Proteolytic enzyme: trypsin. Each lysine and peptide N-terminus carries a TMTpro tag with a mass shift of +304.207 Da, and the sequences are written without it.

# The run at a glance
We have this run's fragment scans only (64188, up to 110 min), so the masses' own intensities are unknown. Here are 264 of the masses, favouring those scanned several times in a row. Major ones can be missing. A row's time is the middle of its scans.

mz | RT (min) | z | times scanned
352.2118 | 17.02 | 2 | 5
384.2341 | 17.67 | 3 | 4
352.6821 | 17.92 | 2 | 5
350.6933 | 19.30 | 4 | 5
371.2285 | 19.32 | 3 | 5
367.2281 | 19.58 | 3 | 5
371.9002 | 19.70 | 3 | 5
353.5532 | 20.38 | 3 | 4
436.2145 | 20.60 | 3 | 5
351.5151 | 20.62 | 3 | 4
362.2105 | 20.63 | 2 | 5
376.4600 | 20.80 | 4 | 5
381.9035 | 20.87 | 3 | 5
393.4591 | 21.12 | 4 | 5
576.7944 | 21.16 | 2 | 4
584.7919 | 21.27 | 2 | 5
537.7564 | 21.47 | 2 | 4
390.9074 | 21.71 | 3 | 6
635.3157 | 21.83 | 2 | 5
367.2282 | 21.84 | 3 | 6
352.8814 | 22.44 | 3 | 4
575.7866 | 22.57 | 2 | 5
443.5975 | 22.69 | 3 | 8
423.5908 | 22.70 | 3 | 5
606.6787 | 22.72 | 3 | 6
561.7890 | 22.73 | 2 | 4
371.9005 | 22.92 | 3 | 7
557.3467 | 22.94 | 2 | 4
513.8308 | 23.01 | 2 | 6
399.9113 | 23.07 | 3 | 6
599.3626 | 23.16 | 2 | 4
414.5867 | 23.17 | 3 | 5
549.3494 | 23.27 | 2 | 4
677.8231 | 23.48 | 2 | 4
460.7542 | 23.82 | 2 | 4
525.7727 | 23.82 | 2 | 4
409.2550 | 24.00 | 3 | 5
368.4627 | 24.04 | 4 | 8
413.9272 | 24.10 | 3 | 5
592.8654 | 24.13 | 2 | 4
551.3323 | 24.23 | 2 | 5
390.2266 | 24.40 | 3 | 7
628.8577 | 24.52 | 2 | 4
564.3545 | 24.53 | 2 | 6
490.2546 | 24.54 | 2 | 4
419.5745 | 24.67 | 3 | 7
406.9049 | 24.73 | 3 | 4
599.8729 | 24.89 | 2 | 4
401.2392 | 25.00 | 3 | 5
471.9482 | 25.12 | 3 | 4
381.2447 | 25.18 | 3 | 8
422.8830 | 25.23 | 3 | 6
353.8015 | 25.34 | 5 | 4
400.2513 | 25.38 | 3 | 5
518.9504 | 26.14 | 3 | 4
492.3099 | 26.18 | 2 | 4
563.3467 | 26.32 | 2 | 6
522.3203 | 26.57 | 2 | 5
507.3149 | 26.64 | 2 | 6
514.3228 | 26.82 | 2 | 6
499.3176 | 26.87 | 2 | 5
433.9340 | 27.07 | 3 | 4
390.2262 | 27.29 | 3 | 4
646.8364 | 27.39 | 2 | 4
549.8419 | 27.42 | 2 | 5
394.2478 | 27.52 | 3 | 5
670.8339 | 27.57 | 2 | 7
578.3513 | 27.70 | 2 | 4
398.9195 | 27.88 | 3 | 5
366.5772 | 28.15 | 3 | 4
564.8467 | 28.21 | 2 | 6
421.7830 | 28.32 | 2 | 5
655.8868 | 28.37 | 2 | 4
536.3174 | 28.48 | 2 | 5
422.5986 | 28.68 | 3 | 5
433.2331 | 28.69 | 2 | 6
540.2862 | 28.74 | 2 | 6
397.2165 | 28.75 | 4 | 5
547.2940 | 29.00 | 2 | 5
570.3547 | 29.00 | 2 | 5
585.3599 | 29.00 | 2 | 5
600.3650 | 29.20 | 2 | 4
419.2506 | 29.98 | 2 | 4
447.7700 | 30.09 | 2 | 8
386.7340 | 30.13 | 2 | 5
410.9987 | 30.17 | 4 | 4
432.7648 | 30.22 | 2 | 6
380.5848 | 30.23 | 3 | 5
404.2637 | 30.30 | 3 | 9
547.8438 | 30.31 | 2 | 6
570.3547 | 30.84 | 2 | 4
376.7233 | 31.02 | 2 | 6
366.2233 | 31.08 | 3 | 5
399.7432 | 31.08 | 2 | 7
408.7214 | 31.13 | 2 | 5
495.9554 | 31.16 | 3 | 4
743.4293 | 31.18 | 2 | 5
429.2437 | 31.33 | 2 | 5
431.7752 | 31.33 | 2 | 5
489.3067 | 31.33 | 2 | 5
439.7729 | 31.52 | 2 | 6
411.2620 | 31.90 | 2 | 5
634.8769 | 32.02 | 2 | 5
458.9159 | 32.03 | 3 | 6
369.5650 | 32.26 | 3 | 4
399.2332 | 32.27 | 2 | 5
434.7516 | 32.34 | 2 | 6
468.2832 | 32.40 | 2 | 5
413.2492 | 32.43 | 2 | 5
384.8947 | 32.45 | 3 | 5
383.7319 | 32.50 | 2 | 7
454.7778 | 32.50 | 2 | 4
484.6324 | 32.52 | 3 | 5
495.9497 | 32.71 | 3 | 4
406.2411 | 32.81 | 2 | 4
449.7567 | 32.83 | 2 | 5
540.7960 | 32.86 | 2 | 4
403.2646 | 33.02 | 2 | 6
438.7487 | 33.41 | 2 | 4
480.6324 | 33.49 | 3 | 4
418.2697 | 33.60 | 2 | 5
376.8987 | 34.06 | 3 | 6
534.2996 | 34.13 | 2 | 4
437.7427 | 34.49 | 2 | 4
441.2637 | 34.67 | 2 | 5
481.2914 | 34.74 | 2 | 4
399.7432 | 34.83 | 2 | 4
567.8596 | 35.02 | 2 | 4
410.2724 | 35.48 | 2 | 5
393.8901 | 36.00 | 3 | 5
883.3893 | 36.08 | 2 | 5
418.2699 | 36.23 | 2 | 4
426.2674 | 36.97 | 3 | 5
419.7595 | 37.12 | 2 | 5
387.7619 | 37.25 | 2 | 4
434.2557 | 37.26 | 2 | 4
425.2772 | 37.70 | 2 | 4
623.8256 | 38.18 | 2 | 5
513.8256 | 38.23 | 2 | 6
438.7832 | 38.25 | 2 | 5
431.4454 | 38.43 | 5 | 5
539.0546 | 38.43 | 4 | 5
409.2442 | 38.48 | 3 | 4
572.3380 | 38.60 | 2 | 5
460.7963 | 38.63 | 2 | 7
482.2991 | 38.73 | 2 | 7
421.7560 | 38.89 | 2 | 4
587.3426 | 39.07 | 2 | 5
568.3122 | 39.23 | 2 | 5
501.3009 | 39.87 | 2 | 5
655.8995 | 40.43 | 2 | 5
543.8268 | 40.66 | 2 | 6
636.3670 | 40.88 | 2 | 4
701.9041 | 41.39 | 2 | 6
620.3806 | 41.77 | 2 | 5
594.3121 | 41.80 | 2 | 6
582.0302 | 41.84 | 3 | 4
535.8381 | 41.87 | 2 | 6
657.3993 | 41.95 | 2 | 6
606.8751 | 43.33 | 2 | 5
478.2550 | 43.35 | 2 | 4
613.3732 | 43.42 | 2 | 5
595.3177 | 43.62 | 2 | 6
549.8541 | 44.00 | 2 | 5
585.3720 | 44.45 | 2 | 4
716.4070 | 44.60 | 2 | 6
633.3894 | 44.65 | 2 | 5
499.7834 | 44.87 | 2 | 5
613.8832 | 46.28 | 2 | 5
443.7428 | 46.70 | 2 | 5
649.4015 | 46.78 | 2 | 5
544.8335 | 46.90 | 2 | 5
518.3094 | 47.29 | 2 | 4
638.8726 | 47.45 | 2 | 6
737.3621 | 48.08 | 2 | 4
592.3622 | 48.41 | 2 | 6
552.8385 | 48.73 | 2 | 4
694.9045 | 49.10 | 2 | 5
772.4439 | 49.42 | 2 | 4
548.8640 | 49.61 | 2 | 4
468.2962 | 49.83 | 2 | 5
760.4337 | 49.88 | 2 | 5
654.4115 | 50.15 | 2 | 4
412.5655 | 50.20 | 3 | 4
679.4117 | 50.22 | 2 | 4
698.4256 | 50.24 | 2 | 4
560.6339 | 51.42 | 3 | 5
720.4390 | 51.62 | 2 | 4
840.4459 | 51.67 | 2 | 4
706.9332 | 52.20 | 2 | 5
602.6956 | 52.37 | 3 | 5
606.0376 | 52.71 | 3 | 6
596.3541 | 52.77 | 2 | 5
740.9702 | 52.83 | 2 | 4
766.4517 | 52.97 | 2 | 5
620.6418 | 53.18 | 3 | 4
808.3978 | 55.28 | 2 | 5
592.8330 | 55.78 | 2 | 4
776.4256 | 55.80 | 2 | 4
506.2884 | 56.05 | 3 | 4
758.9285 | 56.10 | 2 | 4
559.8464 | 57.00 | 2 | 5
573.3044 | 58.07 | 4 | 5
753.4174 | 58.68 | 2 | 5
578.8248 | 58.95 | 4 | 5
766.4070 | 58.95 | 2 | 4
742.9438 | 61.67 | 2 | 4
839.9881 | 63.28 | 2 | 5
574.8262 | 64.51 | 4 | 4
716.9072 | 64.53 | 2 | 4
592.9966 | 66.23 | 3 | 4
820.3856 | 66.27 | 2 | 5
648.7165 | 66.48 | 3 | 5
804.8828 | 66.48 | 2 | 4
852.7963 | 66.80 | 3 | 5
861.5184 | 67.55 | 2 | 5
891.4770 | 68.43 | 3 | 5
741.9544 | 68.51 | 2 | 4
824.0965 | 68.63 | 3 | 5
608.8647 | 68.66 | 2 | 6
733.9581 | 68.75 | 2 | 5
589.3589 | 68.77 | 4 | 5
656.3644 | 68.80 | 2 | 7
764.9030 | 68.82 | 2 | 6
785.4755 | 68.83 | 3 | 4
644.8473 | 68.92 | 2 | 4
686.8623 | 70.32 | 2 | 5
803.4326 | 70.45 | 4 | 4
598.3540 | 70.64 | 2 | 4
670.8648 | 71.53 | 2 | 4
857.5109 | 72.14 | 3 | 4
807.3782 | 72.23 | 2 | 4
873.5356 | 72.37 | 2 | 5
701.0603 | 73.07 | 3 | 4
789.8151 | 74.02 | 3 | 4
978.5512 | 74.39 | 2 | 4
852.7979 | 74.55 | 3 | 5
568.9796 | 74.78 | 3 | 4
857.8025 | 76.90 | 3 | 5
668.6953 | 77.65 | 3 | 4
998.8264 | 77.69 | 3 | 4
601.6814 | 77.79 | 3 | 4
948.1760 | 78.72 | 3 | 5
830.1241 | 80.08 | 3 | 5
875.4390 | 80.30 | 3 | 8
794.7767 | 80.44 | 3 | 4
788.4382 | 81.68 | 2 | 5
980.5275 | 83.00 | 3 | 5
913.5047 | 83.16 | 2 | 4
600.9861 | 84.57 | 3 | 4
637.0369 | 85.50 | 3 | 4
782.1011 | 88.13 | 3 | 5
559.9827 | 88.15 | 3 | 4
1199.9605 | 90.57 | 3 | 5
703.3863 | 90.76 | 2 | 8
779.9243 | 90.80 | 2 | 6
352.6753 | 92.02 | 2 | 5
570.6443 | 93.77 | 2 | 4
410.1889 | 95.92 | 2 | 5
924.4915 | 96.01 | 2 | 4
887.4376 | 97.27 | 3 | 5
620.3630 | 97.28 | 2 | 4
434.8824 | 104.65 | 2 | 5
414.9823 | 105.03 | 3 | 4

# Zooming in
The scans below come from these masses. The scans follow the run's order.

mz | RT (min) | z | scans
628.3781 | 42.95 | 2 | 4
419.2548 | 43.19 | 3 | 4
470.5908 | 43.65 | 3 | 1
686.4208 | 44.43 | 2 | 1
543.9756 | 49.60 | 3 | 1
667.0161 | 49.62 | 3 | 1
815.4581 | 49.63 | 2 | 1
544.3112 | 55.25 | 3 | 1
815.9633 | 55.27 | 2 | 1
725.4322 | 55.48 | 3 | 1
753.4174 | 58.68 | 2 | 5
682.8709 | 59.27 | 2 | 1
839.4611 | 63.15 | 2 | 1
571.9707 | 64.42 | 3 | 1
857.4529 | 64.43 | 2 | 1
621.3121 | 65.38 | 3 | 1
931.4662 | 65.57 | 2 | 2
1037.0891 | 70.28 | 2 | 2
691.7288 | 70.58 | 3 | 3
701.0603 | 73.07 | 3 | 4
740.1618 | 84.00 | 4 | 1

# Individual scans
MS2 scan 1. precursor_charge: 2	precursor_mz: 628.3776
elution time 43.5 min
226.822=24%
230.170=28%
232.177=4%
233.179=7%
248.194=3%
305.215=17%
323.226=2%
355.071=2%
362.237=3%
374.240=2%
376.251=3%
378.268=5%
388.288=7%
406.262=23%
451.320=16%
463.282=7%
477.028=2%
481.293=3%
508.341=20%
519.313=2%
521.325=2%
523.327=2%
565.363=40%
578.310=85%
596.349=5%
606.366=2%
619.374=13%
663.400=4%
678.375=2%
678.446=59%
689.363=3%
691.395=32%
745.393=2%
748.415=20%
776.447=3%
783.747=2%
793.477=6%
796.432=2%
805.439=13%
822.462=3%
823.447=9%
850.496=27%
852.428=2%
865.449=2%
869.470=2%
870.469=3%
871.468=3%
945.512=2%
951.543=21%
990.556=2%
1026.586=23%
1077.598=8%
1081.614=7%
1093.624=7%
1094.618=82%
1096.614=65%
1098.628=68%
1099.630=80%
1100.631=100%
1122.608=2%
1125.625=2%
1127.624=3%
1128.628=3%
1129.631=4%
Interpretation: TGDLGGK (confidence 99%)
Ions assigned:
451.32 → y1
508.34 → y2
565.36 → y3
678.45 → y4
793.48 → y5
850.50 → y6
406.26 → b1
463.28 → b2
578.31 → b3
691.40 → b4
748.42 → b5
805.44 → b6
776.45 → y5-NH3
378.27 → a1
663.40 → a4
619.37 → p-H2O²⁺
305.22 → tag ion

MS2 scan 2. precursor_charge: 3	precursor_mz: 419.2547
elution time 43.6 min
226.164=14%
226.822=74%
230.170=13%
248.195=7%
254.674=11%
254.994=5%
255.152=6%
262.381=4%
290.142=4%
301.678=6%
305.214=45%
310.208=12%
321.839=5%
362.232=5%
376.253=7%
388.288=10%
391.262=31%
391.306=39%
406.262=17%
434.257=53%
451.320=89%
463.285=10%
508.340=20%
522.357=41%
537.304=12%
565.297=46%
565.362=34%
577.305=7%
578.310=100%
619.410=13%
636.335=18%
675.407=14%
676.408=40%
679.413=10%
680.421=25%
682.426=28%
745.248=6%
The same neutral mass as scan 1, in a different charge state and at about the same time. Shared peaks include that scan's b1, b2, b3, y1, y2 and y3.
Interpretation: TGDLGGK (confidence 95%)
Ions assigned:
451.32 → y1
226.16 → y1²⁺
508.34 → y2
254.67 → y2²⁺
565.36 → y3
226.82 → y4³⁺
406.26 → b1
463.29 → b2
578.31 → b3
305.21 → tag ion

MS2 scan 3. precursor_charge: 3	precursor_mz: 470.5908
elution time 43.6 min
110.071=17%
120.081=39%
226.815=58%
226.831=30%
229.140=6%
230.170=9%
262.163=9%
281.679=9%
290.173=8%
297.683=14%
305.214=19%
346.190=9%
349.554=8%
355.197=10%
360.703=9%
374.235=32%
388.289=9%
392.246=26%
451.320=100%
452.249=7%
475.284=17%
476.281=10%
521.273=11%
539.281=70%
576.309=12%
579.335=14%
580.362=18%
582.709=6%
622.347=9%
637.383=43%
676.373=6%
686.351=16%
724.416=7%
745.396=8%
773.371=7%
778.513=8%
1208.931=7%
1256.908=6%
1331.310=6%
Interpretation: SM(+15.99)FSGEK (confidence 99%)
Ions assigned:
451.32 → y1
580.36 → y2
637.38 → y3
724.42 → y4
392.25 → b1
539.28 → b2
686.35 → b3
281.68 → y2-H2O²⁺
475.28 → b2-CH4SO
521.27 → b2-H2O
120.08 → immonium F
305.21 → tag ion

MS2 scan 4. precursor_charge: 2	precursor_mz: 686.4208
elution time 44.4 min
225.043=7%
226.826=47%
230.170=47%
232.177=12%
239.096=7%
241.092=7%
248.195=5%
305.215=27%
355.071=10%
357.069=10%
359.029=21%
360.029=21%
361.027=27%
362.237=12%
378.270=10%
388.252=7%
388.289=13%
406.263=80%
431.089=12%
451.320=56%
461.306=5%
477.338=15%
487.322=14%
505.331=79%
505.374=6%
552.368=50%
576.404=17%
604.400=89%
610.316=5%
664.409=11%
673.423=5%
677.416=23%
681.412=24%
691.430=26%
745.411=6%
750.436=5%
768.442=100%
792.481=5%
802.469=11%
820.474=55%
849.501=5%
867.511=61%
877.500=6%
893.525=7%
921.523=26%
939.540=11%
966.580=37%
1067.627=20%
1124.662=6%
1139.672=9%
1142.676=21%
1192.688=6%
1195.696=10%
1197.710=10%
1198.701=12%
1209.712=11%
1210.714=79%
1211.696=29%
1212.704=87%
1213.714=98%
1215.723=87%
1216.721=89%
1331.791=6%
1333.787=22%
Interpretation: TVVSETK (confidence 99%)
Ions assigned:
451.32 → y1
552.37 → y2
681.41 → y3
768.44 → y4
867.51 → y5
966.58 → y6
406.26 → b1
505.33 → b2
604.40 → b3
691.43 → b4
820.47 → b5
921.52 → b6
750.44 → y4-H2O
849.50 → y5-H2O
487.32 → b2-H2O
673.42 → b4-H2O
802.47 → b5-H2O
378.27 → a1
477.34 → a2
576.40 → a3
792.48 → a5
893.53 → a6
677.42 → p-H2O²⁺
305.22 → tag ion

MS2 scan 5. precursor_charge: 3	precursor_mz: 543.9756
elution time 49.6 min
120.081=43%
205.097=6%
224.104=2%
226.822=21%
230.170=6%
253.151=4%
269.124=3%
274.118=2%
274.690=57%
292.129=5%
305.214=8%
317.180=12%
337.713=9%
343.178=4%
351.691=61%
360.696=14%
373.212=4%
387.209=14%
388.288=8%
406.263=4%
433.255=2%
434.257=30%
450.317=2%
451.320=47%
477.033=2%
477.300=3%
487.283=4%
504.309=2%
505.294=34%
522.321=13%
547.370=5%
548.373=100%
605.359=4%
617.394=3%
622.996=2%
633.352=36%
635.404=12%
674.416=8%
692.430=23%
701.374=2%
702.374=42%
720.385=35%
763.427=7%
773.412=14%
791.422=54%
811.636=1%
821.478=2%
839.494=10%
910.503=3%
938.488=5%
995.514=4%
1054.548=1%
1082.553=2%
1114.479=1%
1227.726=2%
Interpretation: EAQSAFGSPK (confidence 99%)
Ions assigned:
451.32 → y1
548.37 → y2
274.69 → y2²⁺
635.40 → y3
692.43 → y4
839.49 → y5
434.26 → b1
505.29 → b2
633.35 → b3
720.39 → b4
791.42 → b5
938.49 → b6
995.51 → b7
1082.55 → b8
617.39 → y3-H2O
674.42 → y4-H2O
337.71 → y4-H2O²⁺
821.48 → y5-H2O
487.28 → b2-H2O
702.37 → b4-H2O
773.41 → b5-H2O
406.26 → a1
477.30 → a2
605.36 → a3
763.43 → a5
1054.55 → a8
205.10 → int FG
274.12 → int FGS-H2O
292.13 → int FGS
120.08 → immonium F
305.21 → tag ion

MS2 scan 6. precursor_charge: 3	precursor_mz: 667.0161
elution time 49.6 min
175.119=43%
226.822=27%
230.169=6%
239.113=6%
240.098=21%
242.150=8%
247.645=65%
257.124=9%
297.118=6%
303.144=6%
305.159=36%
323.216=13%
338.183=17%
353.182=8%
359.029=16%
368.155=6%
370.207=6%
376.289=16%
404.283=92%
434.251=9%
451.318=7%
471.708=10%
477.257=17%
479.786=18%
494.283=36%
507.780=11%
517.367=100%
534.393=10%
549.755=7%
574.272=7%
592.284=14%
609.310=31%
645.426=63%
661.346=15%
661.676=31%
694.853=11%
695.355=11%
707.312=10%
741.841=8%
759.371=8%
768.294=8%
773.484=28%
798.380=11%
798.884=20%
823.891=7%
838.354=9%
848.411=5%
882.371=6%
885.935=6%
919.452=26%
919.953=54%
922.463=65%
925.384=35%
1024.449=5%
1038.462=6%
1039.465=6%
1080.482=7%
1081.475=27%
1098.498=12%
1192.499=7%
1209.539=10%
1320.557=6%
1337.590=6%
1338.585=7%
Interpretation: VIQQQGVSMDDYRR (confidence 99%)
Ions assigned:
175.12 → y1
494.28 → y3
247.65 → y3²⁺
609.31 → y4
305.16 → y4²⁺
471.71 → y7²⁺
1098.50 → y9
549.76 → y9²⁺
741.84 → y12²⁺
798.38 → y13²⁺
404.28 → b1
517.37 → b2
645.43 → b3
773.48 → b4
477.26 → y3-NH3
592.28 → y4-NH3
707.31 → y5-NH3
838.35 → y6-NH3
925.38 → y7-NH3
1024.45 → y8-NH3
1080.48 → y9-H2O
1081.48 → y9-NH3
1209.54 → y10-NH3
1337.59 → y11-NH3
376.29 → a1
661.35 → p-NH3³⁺
242.15 → int IQ
257.12 → int QQ
370.21 → int IQQ
661.68 → p-NH3³⁺ isotope
798.88 → y13²⁺ isotope
1338.59 → y11-NH3 isotope

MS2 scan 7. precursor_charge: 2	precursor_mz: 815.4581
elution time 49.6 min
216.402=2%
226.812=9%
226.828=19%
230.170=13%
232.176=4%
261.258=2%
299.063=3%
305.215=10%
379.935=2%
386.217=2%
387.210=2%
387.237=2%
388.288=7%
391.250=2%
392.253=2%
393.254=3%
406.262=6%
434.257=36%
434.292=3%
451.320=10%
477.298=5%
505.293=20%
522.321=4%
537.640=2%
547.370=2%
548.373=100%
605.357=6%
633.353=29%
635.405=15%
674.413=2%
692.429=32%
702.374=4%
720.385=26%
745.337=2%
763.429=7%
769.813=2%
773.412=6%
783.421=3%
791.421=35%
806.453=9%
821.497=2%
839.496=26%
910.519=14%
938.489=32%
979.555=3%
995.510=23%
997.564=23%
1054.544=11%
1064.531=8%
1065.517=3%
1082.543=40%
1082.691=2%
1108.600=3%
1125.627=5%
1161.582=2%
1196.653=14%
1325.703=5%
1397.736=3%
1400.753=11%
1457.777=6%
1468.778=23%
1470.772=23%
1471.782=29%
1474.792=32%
Same neutral mass as scan 5, at another charge and at about the same time. Shared peaks include that scan's b6, b7, b8, y1, y2, y3, y4 and y5.
Interpretation: EAQSAFGSPK (confidence 99%)
Ions assigned:
451.32 → y1
548.37 → y2
635.41 → y3
692.43 → y4
839.50 → y5
997.56 → y7
1125.63 → y8
1196.65 → y9
434.26 → b1
505.29 → b2
633.35 → b3
720.39 → b4
791.42 → b5
938.49 → b6
995.51 → b7
1082.54 → b8
434.29 → y1-NH3
674.41 → y4-H2O
979.56 → y7-H2O
1108.60 → y8-NH3
702.37 → b4-H2O
773.41 → b5-H2O
1064.53 → b8-H2O
1065.52 → b8-NH3
1161.58 → b9-H2O
406.26 → a1
477.30 → a2
605.36 → a3
763.43 → a5
1054.54 → a8
806.45 → p-H2O²⁺
305.22 → tag ion

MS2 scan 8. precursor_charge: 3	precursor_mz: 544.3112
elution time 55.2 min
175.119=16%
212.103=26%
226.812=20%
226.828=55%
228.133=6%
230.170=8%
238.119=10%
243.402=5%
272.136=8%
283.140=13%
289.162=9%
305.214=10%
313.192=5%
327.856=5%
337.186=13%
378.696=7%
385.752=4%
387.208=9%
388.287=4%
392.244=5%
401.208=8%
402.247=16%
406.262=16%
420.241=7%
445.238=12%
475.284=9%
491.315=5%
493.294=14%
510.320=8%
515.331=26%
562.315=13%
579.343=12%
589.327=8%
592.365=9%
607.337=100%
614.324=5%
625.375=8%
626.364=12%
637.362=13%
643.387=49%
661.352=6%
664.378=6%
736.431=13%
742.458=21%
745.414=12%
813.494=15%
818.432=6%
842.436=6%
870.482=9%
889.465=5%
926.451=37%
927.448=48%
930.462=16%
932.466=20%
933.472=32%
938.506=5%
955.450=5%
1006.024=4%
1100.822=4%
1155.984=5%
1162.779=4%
Interpretation: TSNPNAVQLLNR (confidence 99%)
Ions assigned:
175.12 → y1
289.16 → y2
402.25 → y3
515.33 → y4
643.39 → y5
742.46 → y6
813.49 → y7
406.26 → b1
493.29 → b2
607.34 → b3
818.43 → b5
889.47 → b6
272.14 → y2-NH3
626.36 → y5-NH3
475.28 → b2-H2O
589.33 → b3-H2O
579.34 → a3
283.14 → int PNA
305.21 → tag ion

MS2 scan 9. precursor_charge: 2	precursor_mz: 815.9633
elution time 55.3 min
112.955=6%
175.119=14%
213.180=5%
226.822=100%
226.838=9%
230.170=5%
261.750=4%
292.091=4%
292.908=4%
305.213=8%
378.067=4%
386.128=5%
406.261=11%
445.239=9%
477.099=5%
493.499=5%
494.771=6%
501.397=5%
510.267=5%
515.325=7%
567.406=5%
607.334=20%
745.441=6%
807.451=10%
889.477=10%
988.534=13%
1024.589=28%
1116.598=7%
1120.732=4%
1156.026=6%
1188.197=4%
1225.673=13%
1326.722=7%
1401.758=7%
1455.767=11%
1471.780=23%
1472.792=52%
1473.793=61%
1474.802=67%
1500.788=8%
The same neutral mass as scan 8, at another charge and at about the same time. Shared peaks include scan 8's b1, b3, b6, y1 and y4.
Interpretation: TSNPNAVQLLNR (confidence 99%)
Ions assigned:
175.12 → y1
515.33 → y4
1024.59 → y9
1225.67 → y11
406.26 → b1
607.33 → b3
889.48 → b6
988.53 → b7
1116.60 → b8
807.45 → p-NH3²⁺
510.27 → int PNAVQ
305.21 → tag ion

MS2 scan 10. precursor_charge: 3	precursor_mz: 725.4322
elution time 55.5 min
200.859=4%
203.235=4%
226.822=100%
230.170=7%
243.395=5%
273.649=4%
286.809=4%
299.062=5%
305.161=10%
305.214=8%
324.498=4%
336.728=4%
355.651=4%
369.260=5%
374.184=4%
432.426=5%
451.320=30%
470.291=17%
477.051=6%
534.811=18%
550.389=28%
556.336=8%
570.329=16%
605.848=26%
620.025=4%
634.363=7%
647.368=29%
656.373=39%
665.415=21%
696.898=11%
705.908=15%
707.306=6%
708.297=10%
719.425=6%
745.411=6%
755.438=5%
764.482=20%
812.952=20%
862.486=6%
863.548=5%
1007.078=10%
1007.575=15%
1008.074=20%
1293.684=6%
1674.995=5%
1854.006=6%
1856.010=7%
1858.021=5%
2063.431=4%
Interpretation: KSDEAATVVDVK (confidence 99%)
Ions assigned:
451.32 → y1
550.39 → y2
665.42 → y3
764.48 → y4
863.55 → y5
369.26 → b1²⁺
470.29 → b3²⁺
534.81 → b4²⁺
570.33 → b5²⁺
605.85 → b6²⁺
656.37 → b7²⁺
705.91 → b8²⁺
755.44 → b9²⁺
812.95 → b10²⁺
862.49 → b11²⁺
647.37 → b7-H2O²⁺
696.90 → b8-H2O²⁺
719.43 → p-H2O³⁺
305.21 → tag ion

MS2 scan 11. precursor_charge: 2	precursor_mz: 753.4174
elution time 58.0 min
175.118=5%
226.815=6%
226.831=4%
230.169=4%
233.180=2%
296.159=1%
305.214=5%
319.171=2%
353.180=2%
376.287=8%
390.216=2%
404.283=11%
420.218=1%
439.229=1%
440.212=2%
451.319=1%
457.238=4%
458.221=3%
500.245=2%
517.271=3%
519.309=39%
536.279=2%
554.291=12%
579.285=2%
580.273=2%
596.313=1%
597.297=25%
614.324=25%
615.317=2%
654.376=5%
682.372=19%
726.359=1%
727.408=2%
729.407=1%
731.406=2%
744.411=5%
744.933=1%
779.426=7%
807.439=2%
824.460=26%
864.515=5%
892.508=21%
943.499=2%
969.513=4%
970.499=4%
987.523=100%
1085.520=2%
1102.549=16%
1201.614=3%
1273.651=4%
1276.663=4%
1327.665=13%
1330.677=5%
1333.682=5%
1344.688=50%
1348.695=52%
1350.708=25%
Interpretation: VDYPLPPTGSR (confidence 99%)
Ions assigned:
175.12 → y1
319.17 → y3
420.22 → y4
517.27 → y5
614.32 → y6
727.41 → y7
824.46 → y8
987.52 → y9
1102.55 → y10
404.28 → b1
519.31 → b2
682.37 → b3
779.43 → b4
892.51 → b5
500.25 → y5-NH3
596.31 → y6-H2O
597.30 → y6-NH3
807.44 → y8-NH3
969.51 → y9-H2O
970.50 → y9-NH3
1085.52 → y10-NH3
376.29 → a1
654.38 → a3
864.52 → a5
744.41 → p-H2O²⁺
296.16 → int PPT
353.18 → int PPTG
440.21 → int PPTGS
305.21 → tag ion

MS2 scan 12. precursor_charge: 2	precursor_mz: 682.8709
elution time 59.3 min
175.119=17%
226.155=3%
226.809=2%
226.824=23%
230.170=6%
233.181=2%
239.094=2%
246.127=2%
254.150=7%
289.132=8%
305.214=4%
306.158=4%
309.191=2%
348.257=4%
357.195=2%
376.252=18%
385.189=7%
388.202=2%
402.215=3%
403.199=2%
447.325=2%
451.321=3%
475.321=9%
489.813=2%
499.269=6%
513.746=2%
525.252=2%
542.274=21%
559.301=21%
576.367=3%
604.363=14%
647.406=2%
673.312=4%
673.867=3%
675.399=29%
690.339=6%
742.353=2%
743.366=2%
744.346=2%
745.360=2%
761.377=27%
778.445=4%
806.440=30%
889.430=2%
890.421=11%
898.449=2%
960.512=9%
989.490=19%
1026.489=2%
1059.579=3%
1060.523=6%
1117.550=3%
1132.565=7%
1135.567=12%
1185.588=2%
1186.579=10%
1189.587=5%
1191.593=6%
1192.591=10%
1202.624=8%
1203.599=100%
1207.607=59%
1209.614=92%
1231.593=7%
Interpretation: AVEAMPGVMR (confidence 99%)
Ions assigned:
175.12 → y1
306.16 → y2
559.30 → y5
690.34 → y6
761.38 → y7
890.42 → y8
989.49 → y9
376.25 → b1
475.32 → b2
604.36 → b3
675.40 → b4
806.44 → b5
960.51 → b7
1059.58 → b8
289.13 → y2-NH3
388.20 → y3-NH3
542.27 → y5-NH3
673.31 → y6-NH3
744.35 → y7-NH3
348.26 → a1
447.33 → a2
576.37 → a3
647.41 → a4
778.45 → a5
673.87 → p-H2O²⁺
254.15 → int PGV
385.19 → int MPGV
305.21 → tag ion

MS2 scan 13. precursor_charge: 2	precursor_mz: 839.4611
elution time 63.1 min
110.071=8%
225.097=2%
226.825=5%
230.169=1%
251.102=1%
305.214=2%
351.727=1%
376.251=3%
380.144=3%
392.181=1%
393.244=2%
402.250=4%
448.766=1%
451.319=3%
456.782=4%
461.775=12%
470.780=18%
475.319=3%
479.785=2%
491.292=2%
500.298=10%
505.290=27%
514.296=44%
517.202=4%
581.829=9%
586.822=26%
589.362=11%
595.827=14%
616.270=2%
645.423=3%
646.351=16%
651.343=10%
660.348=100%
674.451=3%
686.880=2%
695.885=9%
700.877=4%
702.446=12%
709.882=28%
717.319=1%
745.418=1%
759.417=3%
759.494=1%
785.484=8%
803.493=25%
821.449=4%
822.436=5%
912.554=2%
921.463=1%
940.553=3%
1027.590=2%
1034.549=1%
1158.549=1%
Interpretation: AVNITHSYEVVAA (confidence 99%)
Ions assigned:
376.25 → b1
475.32 → b2
589.36 → b3
702.45 → b4
803.49 → b5
940.55 → b6
470.78 → b6²⁺
1027.59 → b7
514.30 → b7²⁺
595.83 → b8²⁺
660.35 → b9²⁺
709.88 → b10²⁺
759.42 → b11²⁺
785.48 → b5-H2O
461.78 → b6-H2O²⁺
505.29 → b7-H2O²⁺
586.82 → b8-H2O²⁺
700.88 → b10-H2O²⁺
674.45 → a4
912.55 → a6
225.10 → int HS
251.10 → int SY
380.14 → int SYE
392.18 → int YEV
517.20 → int HSYE
110.07 → immonium H
305.21 → tag ion

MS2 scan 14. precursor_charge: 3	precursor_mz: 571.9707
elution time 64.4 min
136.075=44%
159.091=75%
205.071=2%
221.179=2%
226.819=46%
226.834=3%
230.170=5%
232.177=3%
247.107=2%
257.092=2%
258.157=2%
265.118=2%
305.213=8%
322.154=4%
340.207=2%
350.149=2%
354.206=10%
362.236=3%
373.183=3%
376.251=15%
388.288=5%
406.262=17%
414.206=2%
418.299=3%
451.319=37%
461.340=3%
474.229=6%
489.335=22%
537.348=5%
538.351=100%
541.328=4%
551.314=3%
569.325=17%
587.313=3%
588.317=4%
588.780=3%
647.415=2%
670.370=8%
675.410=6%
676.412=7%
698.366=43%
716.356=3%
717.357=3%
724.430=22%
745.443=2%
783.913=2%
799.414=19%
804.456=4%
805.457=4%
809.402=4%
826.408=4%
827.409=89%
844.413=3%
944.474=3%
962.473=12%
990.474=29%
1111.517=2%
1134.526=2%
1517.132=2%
Interpretation: TYEEYWSK (confidence 99%)
Ions assigned:
451.32 → y1
538.35 → y2
724.43 → y3
406.26 → b1
569.33 → b2
698.37 → b3
827.41 → b4
990.47 → b5
354.21 → y3-NH3²⁺
551.31 → b2-H2O
809.40 → b4-H2O
541.33 → a2
670.37 → a3
799.41 → a4
962.47 → a5
322.15 → int YW-CO
350.15 → int YW
136.08 → immonium Y
159.09 → immonium W
305.21 → tag ion

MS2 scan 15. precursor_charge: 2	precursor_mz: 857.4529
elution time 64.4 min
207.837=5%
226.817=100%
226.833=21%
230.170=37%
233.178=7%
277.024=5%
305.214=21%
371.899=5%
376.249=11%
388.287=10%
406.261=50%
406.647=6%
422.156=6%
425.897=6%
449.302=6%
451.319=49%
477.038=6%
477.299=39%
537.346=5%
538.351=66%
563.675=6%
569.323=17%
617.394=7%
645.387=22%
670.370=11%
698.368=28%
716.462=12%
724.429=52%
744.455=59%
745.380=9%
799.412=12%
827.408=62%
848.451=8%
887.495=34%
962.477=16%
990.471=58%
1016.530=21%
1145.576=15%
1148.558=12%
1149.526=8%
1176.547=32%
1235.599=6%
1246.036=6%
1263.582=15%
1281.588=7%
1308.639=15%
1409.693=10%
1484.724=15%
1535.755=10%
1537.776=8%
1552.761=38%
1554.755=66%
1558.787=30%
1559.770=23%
The same neutral mass as scan 14, in a different charge state and at about the same time. Shared peaks include scan 14's b1, b2, b3, b4, b5, y1, y2 and y3.
Interpretation: TYEEYWSK (confidence 99%)
Ions assigned:
451.32 → y1
538.35 → y2
724.43 → y3
887.50 → y4
1016.53 → y5
1145.58 → y6
1308.64 → y7
406.26 → b1
569.32 → b2
698.37 → b3
827.41 → b4
990.47 → b5
1176.55 → b6
1263.58 → b7
670.37 → a3
799.41 → a4
962.48 → a5
1148.56 → a6
848.45 → p-H2O²⁺
422.16 → int YEE
305.21 → tag ion

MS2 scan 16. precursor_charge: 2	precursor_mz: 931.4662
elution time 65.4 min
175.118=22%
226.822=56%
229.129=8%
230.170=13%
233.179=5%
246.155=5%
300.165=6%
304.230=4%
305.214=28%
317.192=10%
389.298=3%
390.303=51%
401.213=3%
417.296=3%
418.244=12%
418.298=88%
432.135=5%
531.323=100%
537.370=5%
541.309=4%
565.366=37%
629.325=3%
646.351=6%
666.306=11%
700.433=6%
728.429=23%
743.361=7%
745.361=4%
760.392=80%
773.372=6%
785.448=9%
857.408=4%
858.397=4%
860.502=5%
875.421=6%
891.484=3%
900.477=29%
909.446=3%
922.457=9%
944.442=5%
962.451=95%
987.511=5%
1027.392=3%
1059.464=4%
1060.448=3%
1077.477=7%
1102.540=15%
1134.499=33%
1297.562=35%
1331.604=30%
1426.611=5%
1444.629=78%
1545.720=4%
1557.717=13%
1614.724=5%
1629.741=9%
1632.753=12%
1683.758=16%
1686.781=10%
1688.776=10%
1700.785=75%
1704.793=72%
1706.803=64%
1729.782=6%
Interpretation: IFYGDSDNDITAAR (confidence 99%)
Ions assigned:
175.12 → y1
246.16 → y2
317.19 → y3
418.24 → y4
531.32 → y5
646.35 → y6
760.39 → y7
875.42 → y8
962.45 → y9
1077.48 → y10
1134.50 → y11
1297.56 → y12
1444.63 → y13
418.30 → b1
565.37 → b2
728.43 → b3
785.45 → b4
900.48 → b5
987.51 → b6
1102.54 → b7
1331.60 → b9
229.13 → y2-NH3
300.17 → y3-NH3
401.21 → y4-NH3
629.33 → y6-NH3
743.36 → y7-NH3
857.41 → y8-H2O
858.40 → y8-NH3
944.44 → y9-H2O
1059.46 → y10-H2O
1060.45 → y10-NH3
1426.61 → y13-H2O
390.30 → a1
537.37 → a2
700.43 → a3
922.46 → p-H2O²⁺
432.14 → int DSDN
305.21 → tag ion

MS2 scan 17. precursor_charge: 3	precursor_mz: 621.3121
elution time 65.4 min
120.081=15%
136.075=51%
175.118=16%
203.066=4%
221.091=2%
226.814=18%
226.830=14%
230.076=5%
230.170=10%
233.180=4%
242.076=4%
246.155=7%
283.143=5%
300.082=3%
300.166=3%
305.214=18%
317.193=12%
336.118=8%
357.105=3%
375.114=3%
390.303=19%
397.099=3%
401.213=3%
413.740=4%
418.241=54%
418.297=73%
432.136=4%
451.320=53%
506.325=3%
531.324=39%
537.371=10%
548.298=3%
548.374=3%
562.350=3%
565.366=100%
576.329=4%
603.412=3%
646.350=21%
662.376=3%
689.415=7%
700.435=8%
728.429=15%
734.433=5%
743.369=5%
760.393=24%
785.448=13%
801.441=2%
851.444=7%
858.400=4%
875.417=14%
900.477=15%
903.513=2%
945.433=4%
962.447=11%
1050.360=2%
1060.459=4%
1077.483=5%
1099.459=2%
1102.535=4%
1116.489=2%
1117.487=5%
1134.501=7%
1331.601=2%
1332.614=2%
Same neutral mass as scan 16, at another charge and at about the same time. The peaks in common include scan 16's y4, y5, y6, y7, y8, y9, y10 and y11.
Interpretation: IFYGDSDNDITAAR (confidence 99%)
Ions assigned:
175.12 → y1
246.16 → y2
317.19 → y3
418.24 → y4
531.32 → y5
646.35 → y6
760.39 → y7
875.42 → y8
962.45 → y9
1077.48 → y10
1134.50 → y11
418.30 → b1
565.37 → b2
728.43 → b3
785.45 → b4
900.48 → b5
1102.54 → b7
1331.60 → b9
300.17 → y3-NH3
401.21 → y4-NH3
743.37 → y7-NH3
858.40 → y8-NH3
945.43 → y9-NH3
1060.46 → y10-NH3
1116.49 → y11-H2O
390.30 → a1
537.37 → a2
700.44 → a3
203.07 → int DS
221.09 → int YG
230.08 → int DN
336.12 → int YGD
375.11 → int GDSD
432.14 → int DSDN
120.08 → immonium F
136.08 → immonium Y
305.21 → tag ion
1332.61 → b9 isotope

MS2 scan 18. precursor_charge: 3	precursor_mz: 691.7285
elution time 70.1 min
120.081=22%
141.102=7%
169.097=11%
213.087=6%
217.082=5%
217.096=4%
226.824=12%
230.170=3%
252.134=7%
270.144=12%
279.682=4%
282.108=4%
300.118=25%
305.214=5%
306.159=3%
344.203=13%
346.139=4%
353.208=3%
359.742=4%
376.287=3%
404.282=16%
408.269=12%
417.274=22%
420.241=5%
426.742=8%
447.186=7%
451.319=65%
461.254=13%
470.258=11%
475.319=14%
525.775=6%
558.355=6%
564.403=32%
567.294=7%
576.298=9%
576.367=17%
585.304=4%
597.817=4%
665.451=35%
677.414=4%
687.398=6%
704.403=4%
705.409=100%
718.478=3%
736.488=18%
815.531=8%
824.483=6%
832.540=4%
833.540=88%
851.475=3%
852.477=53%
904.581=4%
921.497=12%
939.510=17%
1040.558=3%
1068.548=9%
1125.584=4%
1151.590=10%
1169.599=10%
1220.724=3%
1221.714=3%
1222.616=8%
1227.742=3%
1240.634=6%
Interpretation: VATEFSETAPATLK (confidence 99%)
Ions assigned:
451.32 → y1
564.40 → y2
665.45 → y3
736.49 → y4
833.54 → y5
417.27 → y5²⁺
904.58 → y6
404.28 → b1
475.32 → b2
576.37 → b3
705.41 → b4
852.48 → b5
939.51 → b6
1068.55 → b7
1169.60 → b8
1240.63 → b9
718.48 → y4-H2O
359.74 → y4-H2O²⁺
815.53 → y5-H2O
408.27 → y5-H2O²⁺
558.36 → b3-H2O
687.40 → b4-H2O
921.50 → b6-H2O
1151.59 → b8-H2O
1222.62 → b9-H2O
376.29 → a1
677.41 → a4
824.48 → a5
1040.56 → a7
141.10 → int AP-CO
169.10 → int AP
217.08 → int SE
252.13 → int TAP-H2O
270.14 → int TAP
120.08 → immonium F
305.21 → tag ion

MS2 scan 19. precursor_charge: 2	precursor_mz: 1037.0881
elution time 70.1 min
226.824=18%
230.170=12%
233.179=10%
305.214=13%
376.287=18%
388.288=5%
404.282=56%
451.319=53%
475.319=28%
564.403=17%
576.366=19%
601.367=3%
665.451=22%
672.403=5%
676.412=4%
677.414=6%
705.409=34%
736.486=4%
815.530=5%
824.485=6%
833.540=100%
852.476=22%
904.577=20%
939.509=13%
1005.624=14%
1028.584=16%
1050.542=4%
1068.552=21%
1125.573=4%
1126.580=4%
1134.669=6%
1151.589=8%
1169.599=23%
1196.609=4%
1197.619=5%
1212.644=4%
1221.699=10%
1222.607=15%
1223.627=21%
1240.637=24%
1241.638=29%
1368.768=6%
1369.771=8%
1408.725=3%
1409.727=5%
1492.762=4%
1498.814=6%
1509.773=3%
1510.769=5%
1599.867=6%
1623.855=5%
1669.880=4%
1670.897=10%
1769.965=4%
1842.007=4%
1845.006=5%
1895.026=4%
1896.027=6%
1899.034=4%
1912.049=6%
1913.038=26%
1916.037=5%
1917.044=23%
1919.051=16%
The same neutral mass as scan 18, at another charge and at about the same time. Recurring here: that scan's b8, b9, y1, y2, y3, y4, y5 and y6.
Interpretation: VATEFSETAPATLK (confidence 99%)
Ions assigned:
451.32 → y1
564.40 → y2
665.45 → y3
736.49 → y4
833.54 → y5
904.58 → y6
1005.62 → y7
1134.67 → y8
1221.70 → y9
1368.77 → y10
1669.88 → y13
404.28 → b1
475.32 → b2
576.37 → b3
705.41 → b4
852.48 → b5
939.51 → b6
1068.55 → b7
1169.60 → b8
1240.64 → b9
1408.73 → b11
1509.77 → b12
815.53 → y5-H2O
1050.54 → b7-H2O
1151.59 → b8-H2O
376.29 → a1
677.41 → a4
824.49 → a5
1212.64 → a9
1028.58 → p-NH3²⁺
305.21 → tag ion
1241.64 → b9 isotope
1369.77 → y10 isotope
1409.73 → b11 isotope

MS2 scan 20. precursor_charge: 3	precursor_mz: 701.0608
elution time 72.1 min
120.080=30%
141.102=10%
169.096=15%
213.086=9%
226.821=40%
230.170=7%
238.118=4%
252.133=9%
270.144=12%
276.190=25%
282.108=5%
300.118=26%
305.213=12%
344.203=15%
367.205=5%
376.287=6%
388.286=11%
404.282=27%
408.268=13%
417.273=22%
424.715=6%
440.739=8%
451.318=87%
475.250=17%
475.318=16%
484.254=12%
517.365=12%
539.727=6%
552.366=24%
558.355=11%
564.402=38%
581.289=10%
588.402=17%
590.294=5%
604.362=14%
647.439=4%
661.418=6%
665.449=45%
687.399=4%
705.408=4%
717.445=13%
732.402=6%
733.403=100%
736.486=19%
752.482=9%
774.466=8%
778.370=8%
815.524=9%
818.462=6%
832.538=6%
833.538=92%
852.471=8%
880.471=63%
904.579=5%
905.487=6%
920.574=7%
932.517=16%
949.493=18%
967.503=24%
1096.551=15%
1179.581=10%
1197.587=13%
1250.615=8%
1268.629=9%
Against scan 18, this peptide measures about 28.00 Da heavier. The peaks in common include that scan's b2, y1, y2, y3, y4, y5, y5²⁺ and y6. Shifted by that mass: scan 18's b3 to 604.36, b4 to 733.40, b5 to 880.47, b6 to 967.50, b7 to 1096.55.
Interpretation: VAT(+27.99)EFSETAPATLK (confidence 90%)
Ions assigned:
451.32 → y1
564.40 → y2
665.45 → y3
736.49 → y4
833.54 → y5
417.27 → y5²⁺
904.58 → y6
404.28 → b1
475.32 → b2
604.36 → b3
733.40 → b4
880.47 → b5
967.50 → b6
1096.55 → b7
1197.59 → b8
1268.63 → b9
647.44 → y3-H2O
815.52 → y5-H2O
408.27 → y5-H2O²⁺
949.49 → b6-H2O
1179.58 → b8-H2O
1250.62 → b9-H2O
376.29 → a1
705.41 → a4
852.47 → a5
141.10 → int AP-CO
169.10 → int AP
252.13 → int TAP-H2O
270.14 → int TAP
120.08 → immonium F
305.21 → tag ion

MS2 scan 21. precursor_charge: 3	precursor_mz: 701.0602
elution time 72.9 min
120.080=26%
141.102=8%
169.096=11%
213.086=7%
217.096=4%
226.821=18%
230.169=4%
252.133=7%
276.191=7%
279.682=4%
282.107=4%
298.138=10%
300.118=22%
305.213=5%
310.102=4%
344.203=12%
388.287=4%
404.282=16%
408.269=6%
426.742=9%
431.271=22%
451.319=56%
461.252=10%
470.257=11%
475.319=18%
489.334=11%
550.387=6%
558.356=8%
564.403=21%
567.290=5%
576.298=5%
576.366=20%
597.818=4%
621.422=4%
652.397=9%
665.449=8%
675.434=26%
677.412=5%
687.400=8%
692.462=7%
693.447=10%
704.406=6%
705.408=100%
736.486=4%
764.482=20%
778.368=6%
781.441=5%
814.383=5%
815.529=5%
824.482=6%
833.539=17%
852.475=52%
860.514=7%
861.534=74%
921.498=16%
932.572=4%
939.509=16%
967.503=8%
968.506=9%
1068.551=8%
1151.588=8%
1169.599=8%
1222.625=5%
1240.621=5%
Same precursor as scan 20. A modification may sit on another residue here, which would move the fragments between the two sites. Recurring here: that scan's b1, b2, y1 and y2.
Interpretation: VATEFSETAPAT(+27.99)LK (confidence 90%)
Ions assigned:
451.32 → y1
564.40 → y2
693.45 → y3
764.48 → y4
861.53 → y5
431.27 → y5²⁺
932.57 → y6
404.28 → b1
475.32 → b2
576.37 → b3
705.41 → b4
852.48 → b5
939.51 → b6
1068.55 → b7
1169.60 → b8
675.43 → y3-H2O
558.36 → b3-H2O
687.40 → b4-H2O
921.50 → b6-H2O
1151.59 → b8-H2O
1222.63 → b9-H2O
677.41 → a4
824.48 → a5
141.10 → int AP-CO
169.10 → int AP
298.14 → int PAT(+27.99)
120.08 → immonium F
305.21 → tag ion

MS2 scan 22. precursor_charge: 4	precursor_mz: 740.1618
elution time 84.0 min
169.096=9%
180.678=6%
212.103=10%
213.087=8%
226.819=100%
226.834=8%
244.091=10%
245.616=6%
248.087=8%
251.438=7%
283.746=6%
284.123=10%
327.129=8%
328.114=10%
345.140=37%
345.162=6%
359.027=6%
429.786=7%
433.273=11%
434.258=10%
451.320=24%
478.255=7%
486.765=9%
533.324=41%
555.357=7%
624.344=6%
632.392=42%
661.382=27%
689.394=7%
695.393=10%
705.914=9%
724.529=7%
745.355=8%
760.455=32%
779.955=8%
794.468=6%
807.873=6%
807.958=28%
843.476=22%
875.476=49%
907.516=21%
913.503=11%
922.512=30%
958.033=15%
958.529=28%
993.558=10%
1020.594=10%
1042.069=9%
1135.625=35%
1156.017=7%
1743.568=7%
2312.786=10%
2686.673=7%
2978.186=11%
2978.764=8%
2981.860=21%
Interpretation: EVVQDPAAGTAGFLIEADRYVK (confidence 99%)
Ions assigned:
451.32 → y1
705.91 → y9²⁺
807.96 → y11²⁺
843.48 → y12²⁺
922.51 → y14²⁺
958.03 → y15²⁺
993.56 → y16²⁺
1042.07 → y17²⁺
434.26 → b1
533.32 → b2
632.39 → b3
760.46 → b4
875.48 → b5
913.50 → y14-H2O²⁺
284.12 → int DPA
958.53 → y15²⁺ isotope

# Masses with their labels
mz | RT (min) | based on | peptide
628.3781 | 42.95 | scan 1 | TGDLGGK
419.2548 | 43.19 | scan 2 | TGDLGGK
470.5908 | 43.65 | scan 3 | SM(+15.99)FSGEK
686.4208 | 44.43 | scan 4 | TVVSETK
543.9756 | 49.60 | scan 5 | EAQSAFGSPK
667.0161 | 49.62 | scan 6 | VIQQQGVSMDDYRR
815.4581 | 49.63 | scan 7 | EAQSAFGSPK
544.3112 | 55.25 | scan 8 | TSNPNAVQLLNR
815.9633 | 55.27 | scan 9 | TSNPNAVQLLNR
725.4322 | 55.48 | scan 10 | KSDEAATVVDVK
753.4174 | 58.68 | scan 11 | VDYPLPPTGSR
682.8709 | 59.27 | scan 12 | AVEAMPGVMR
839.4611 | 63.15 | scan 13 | AVNITHSYEVVAA
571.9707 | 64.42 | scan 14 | TYEEYWSK
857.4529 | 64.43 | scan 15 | TYEEYWSK
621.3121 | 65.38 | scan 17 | IFYGDSDNDITAAR
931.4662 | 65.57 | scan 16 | IFYGDSDNDITAAR
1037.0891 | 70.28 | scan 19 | VATEFSETAPATLK
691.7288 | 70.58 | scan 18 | VATEFSETAPATLK
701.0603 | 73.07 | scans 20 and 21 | VAT(+27.99)EFSETAPATLK
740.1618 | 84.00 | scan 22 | EVVQDPAAGTAGFLIEADRYVK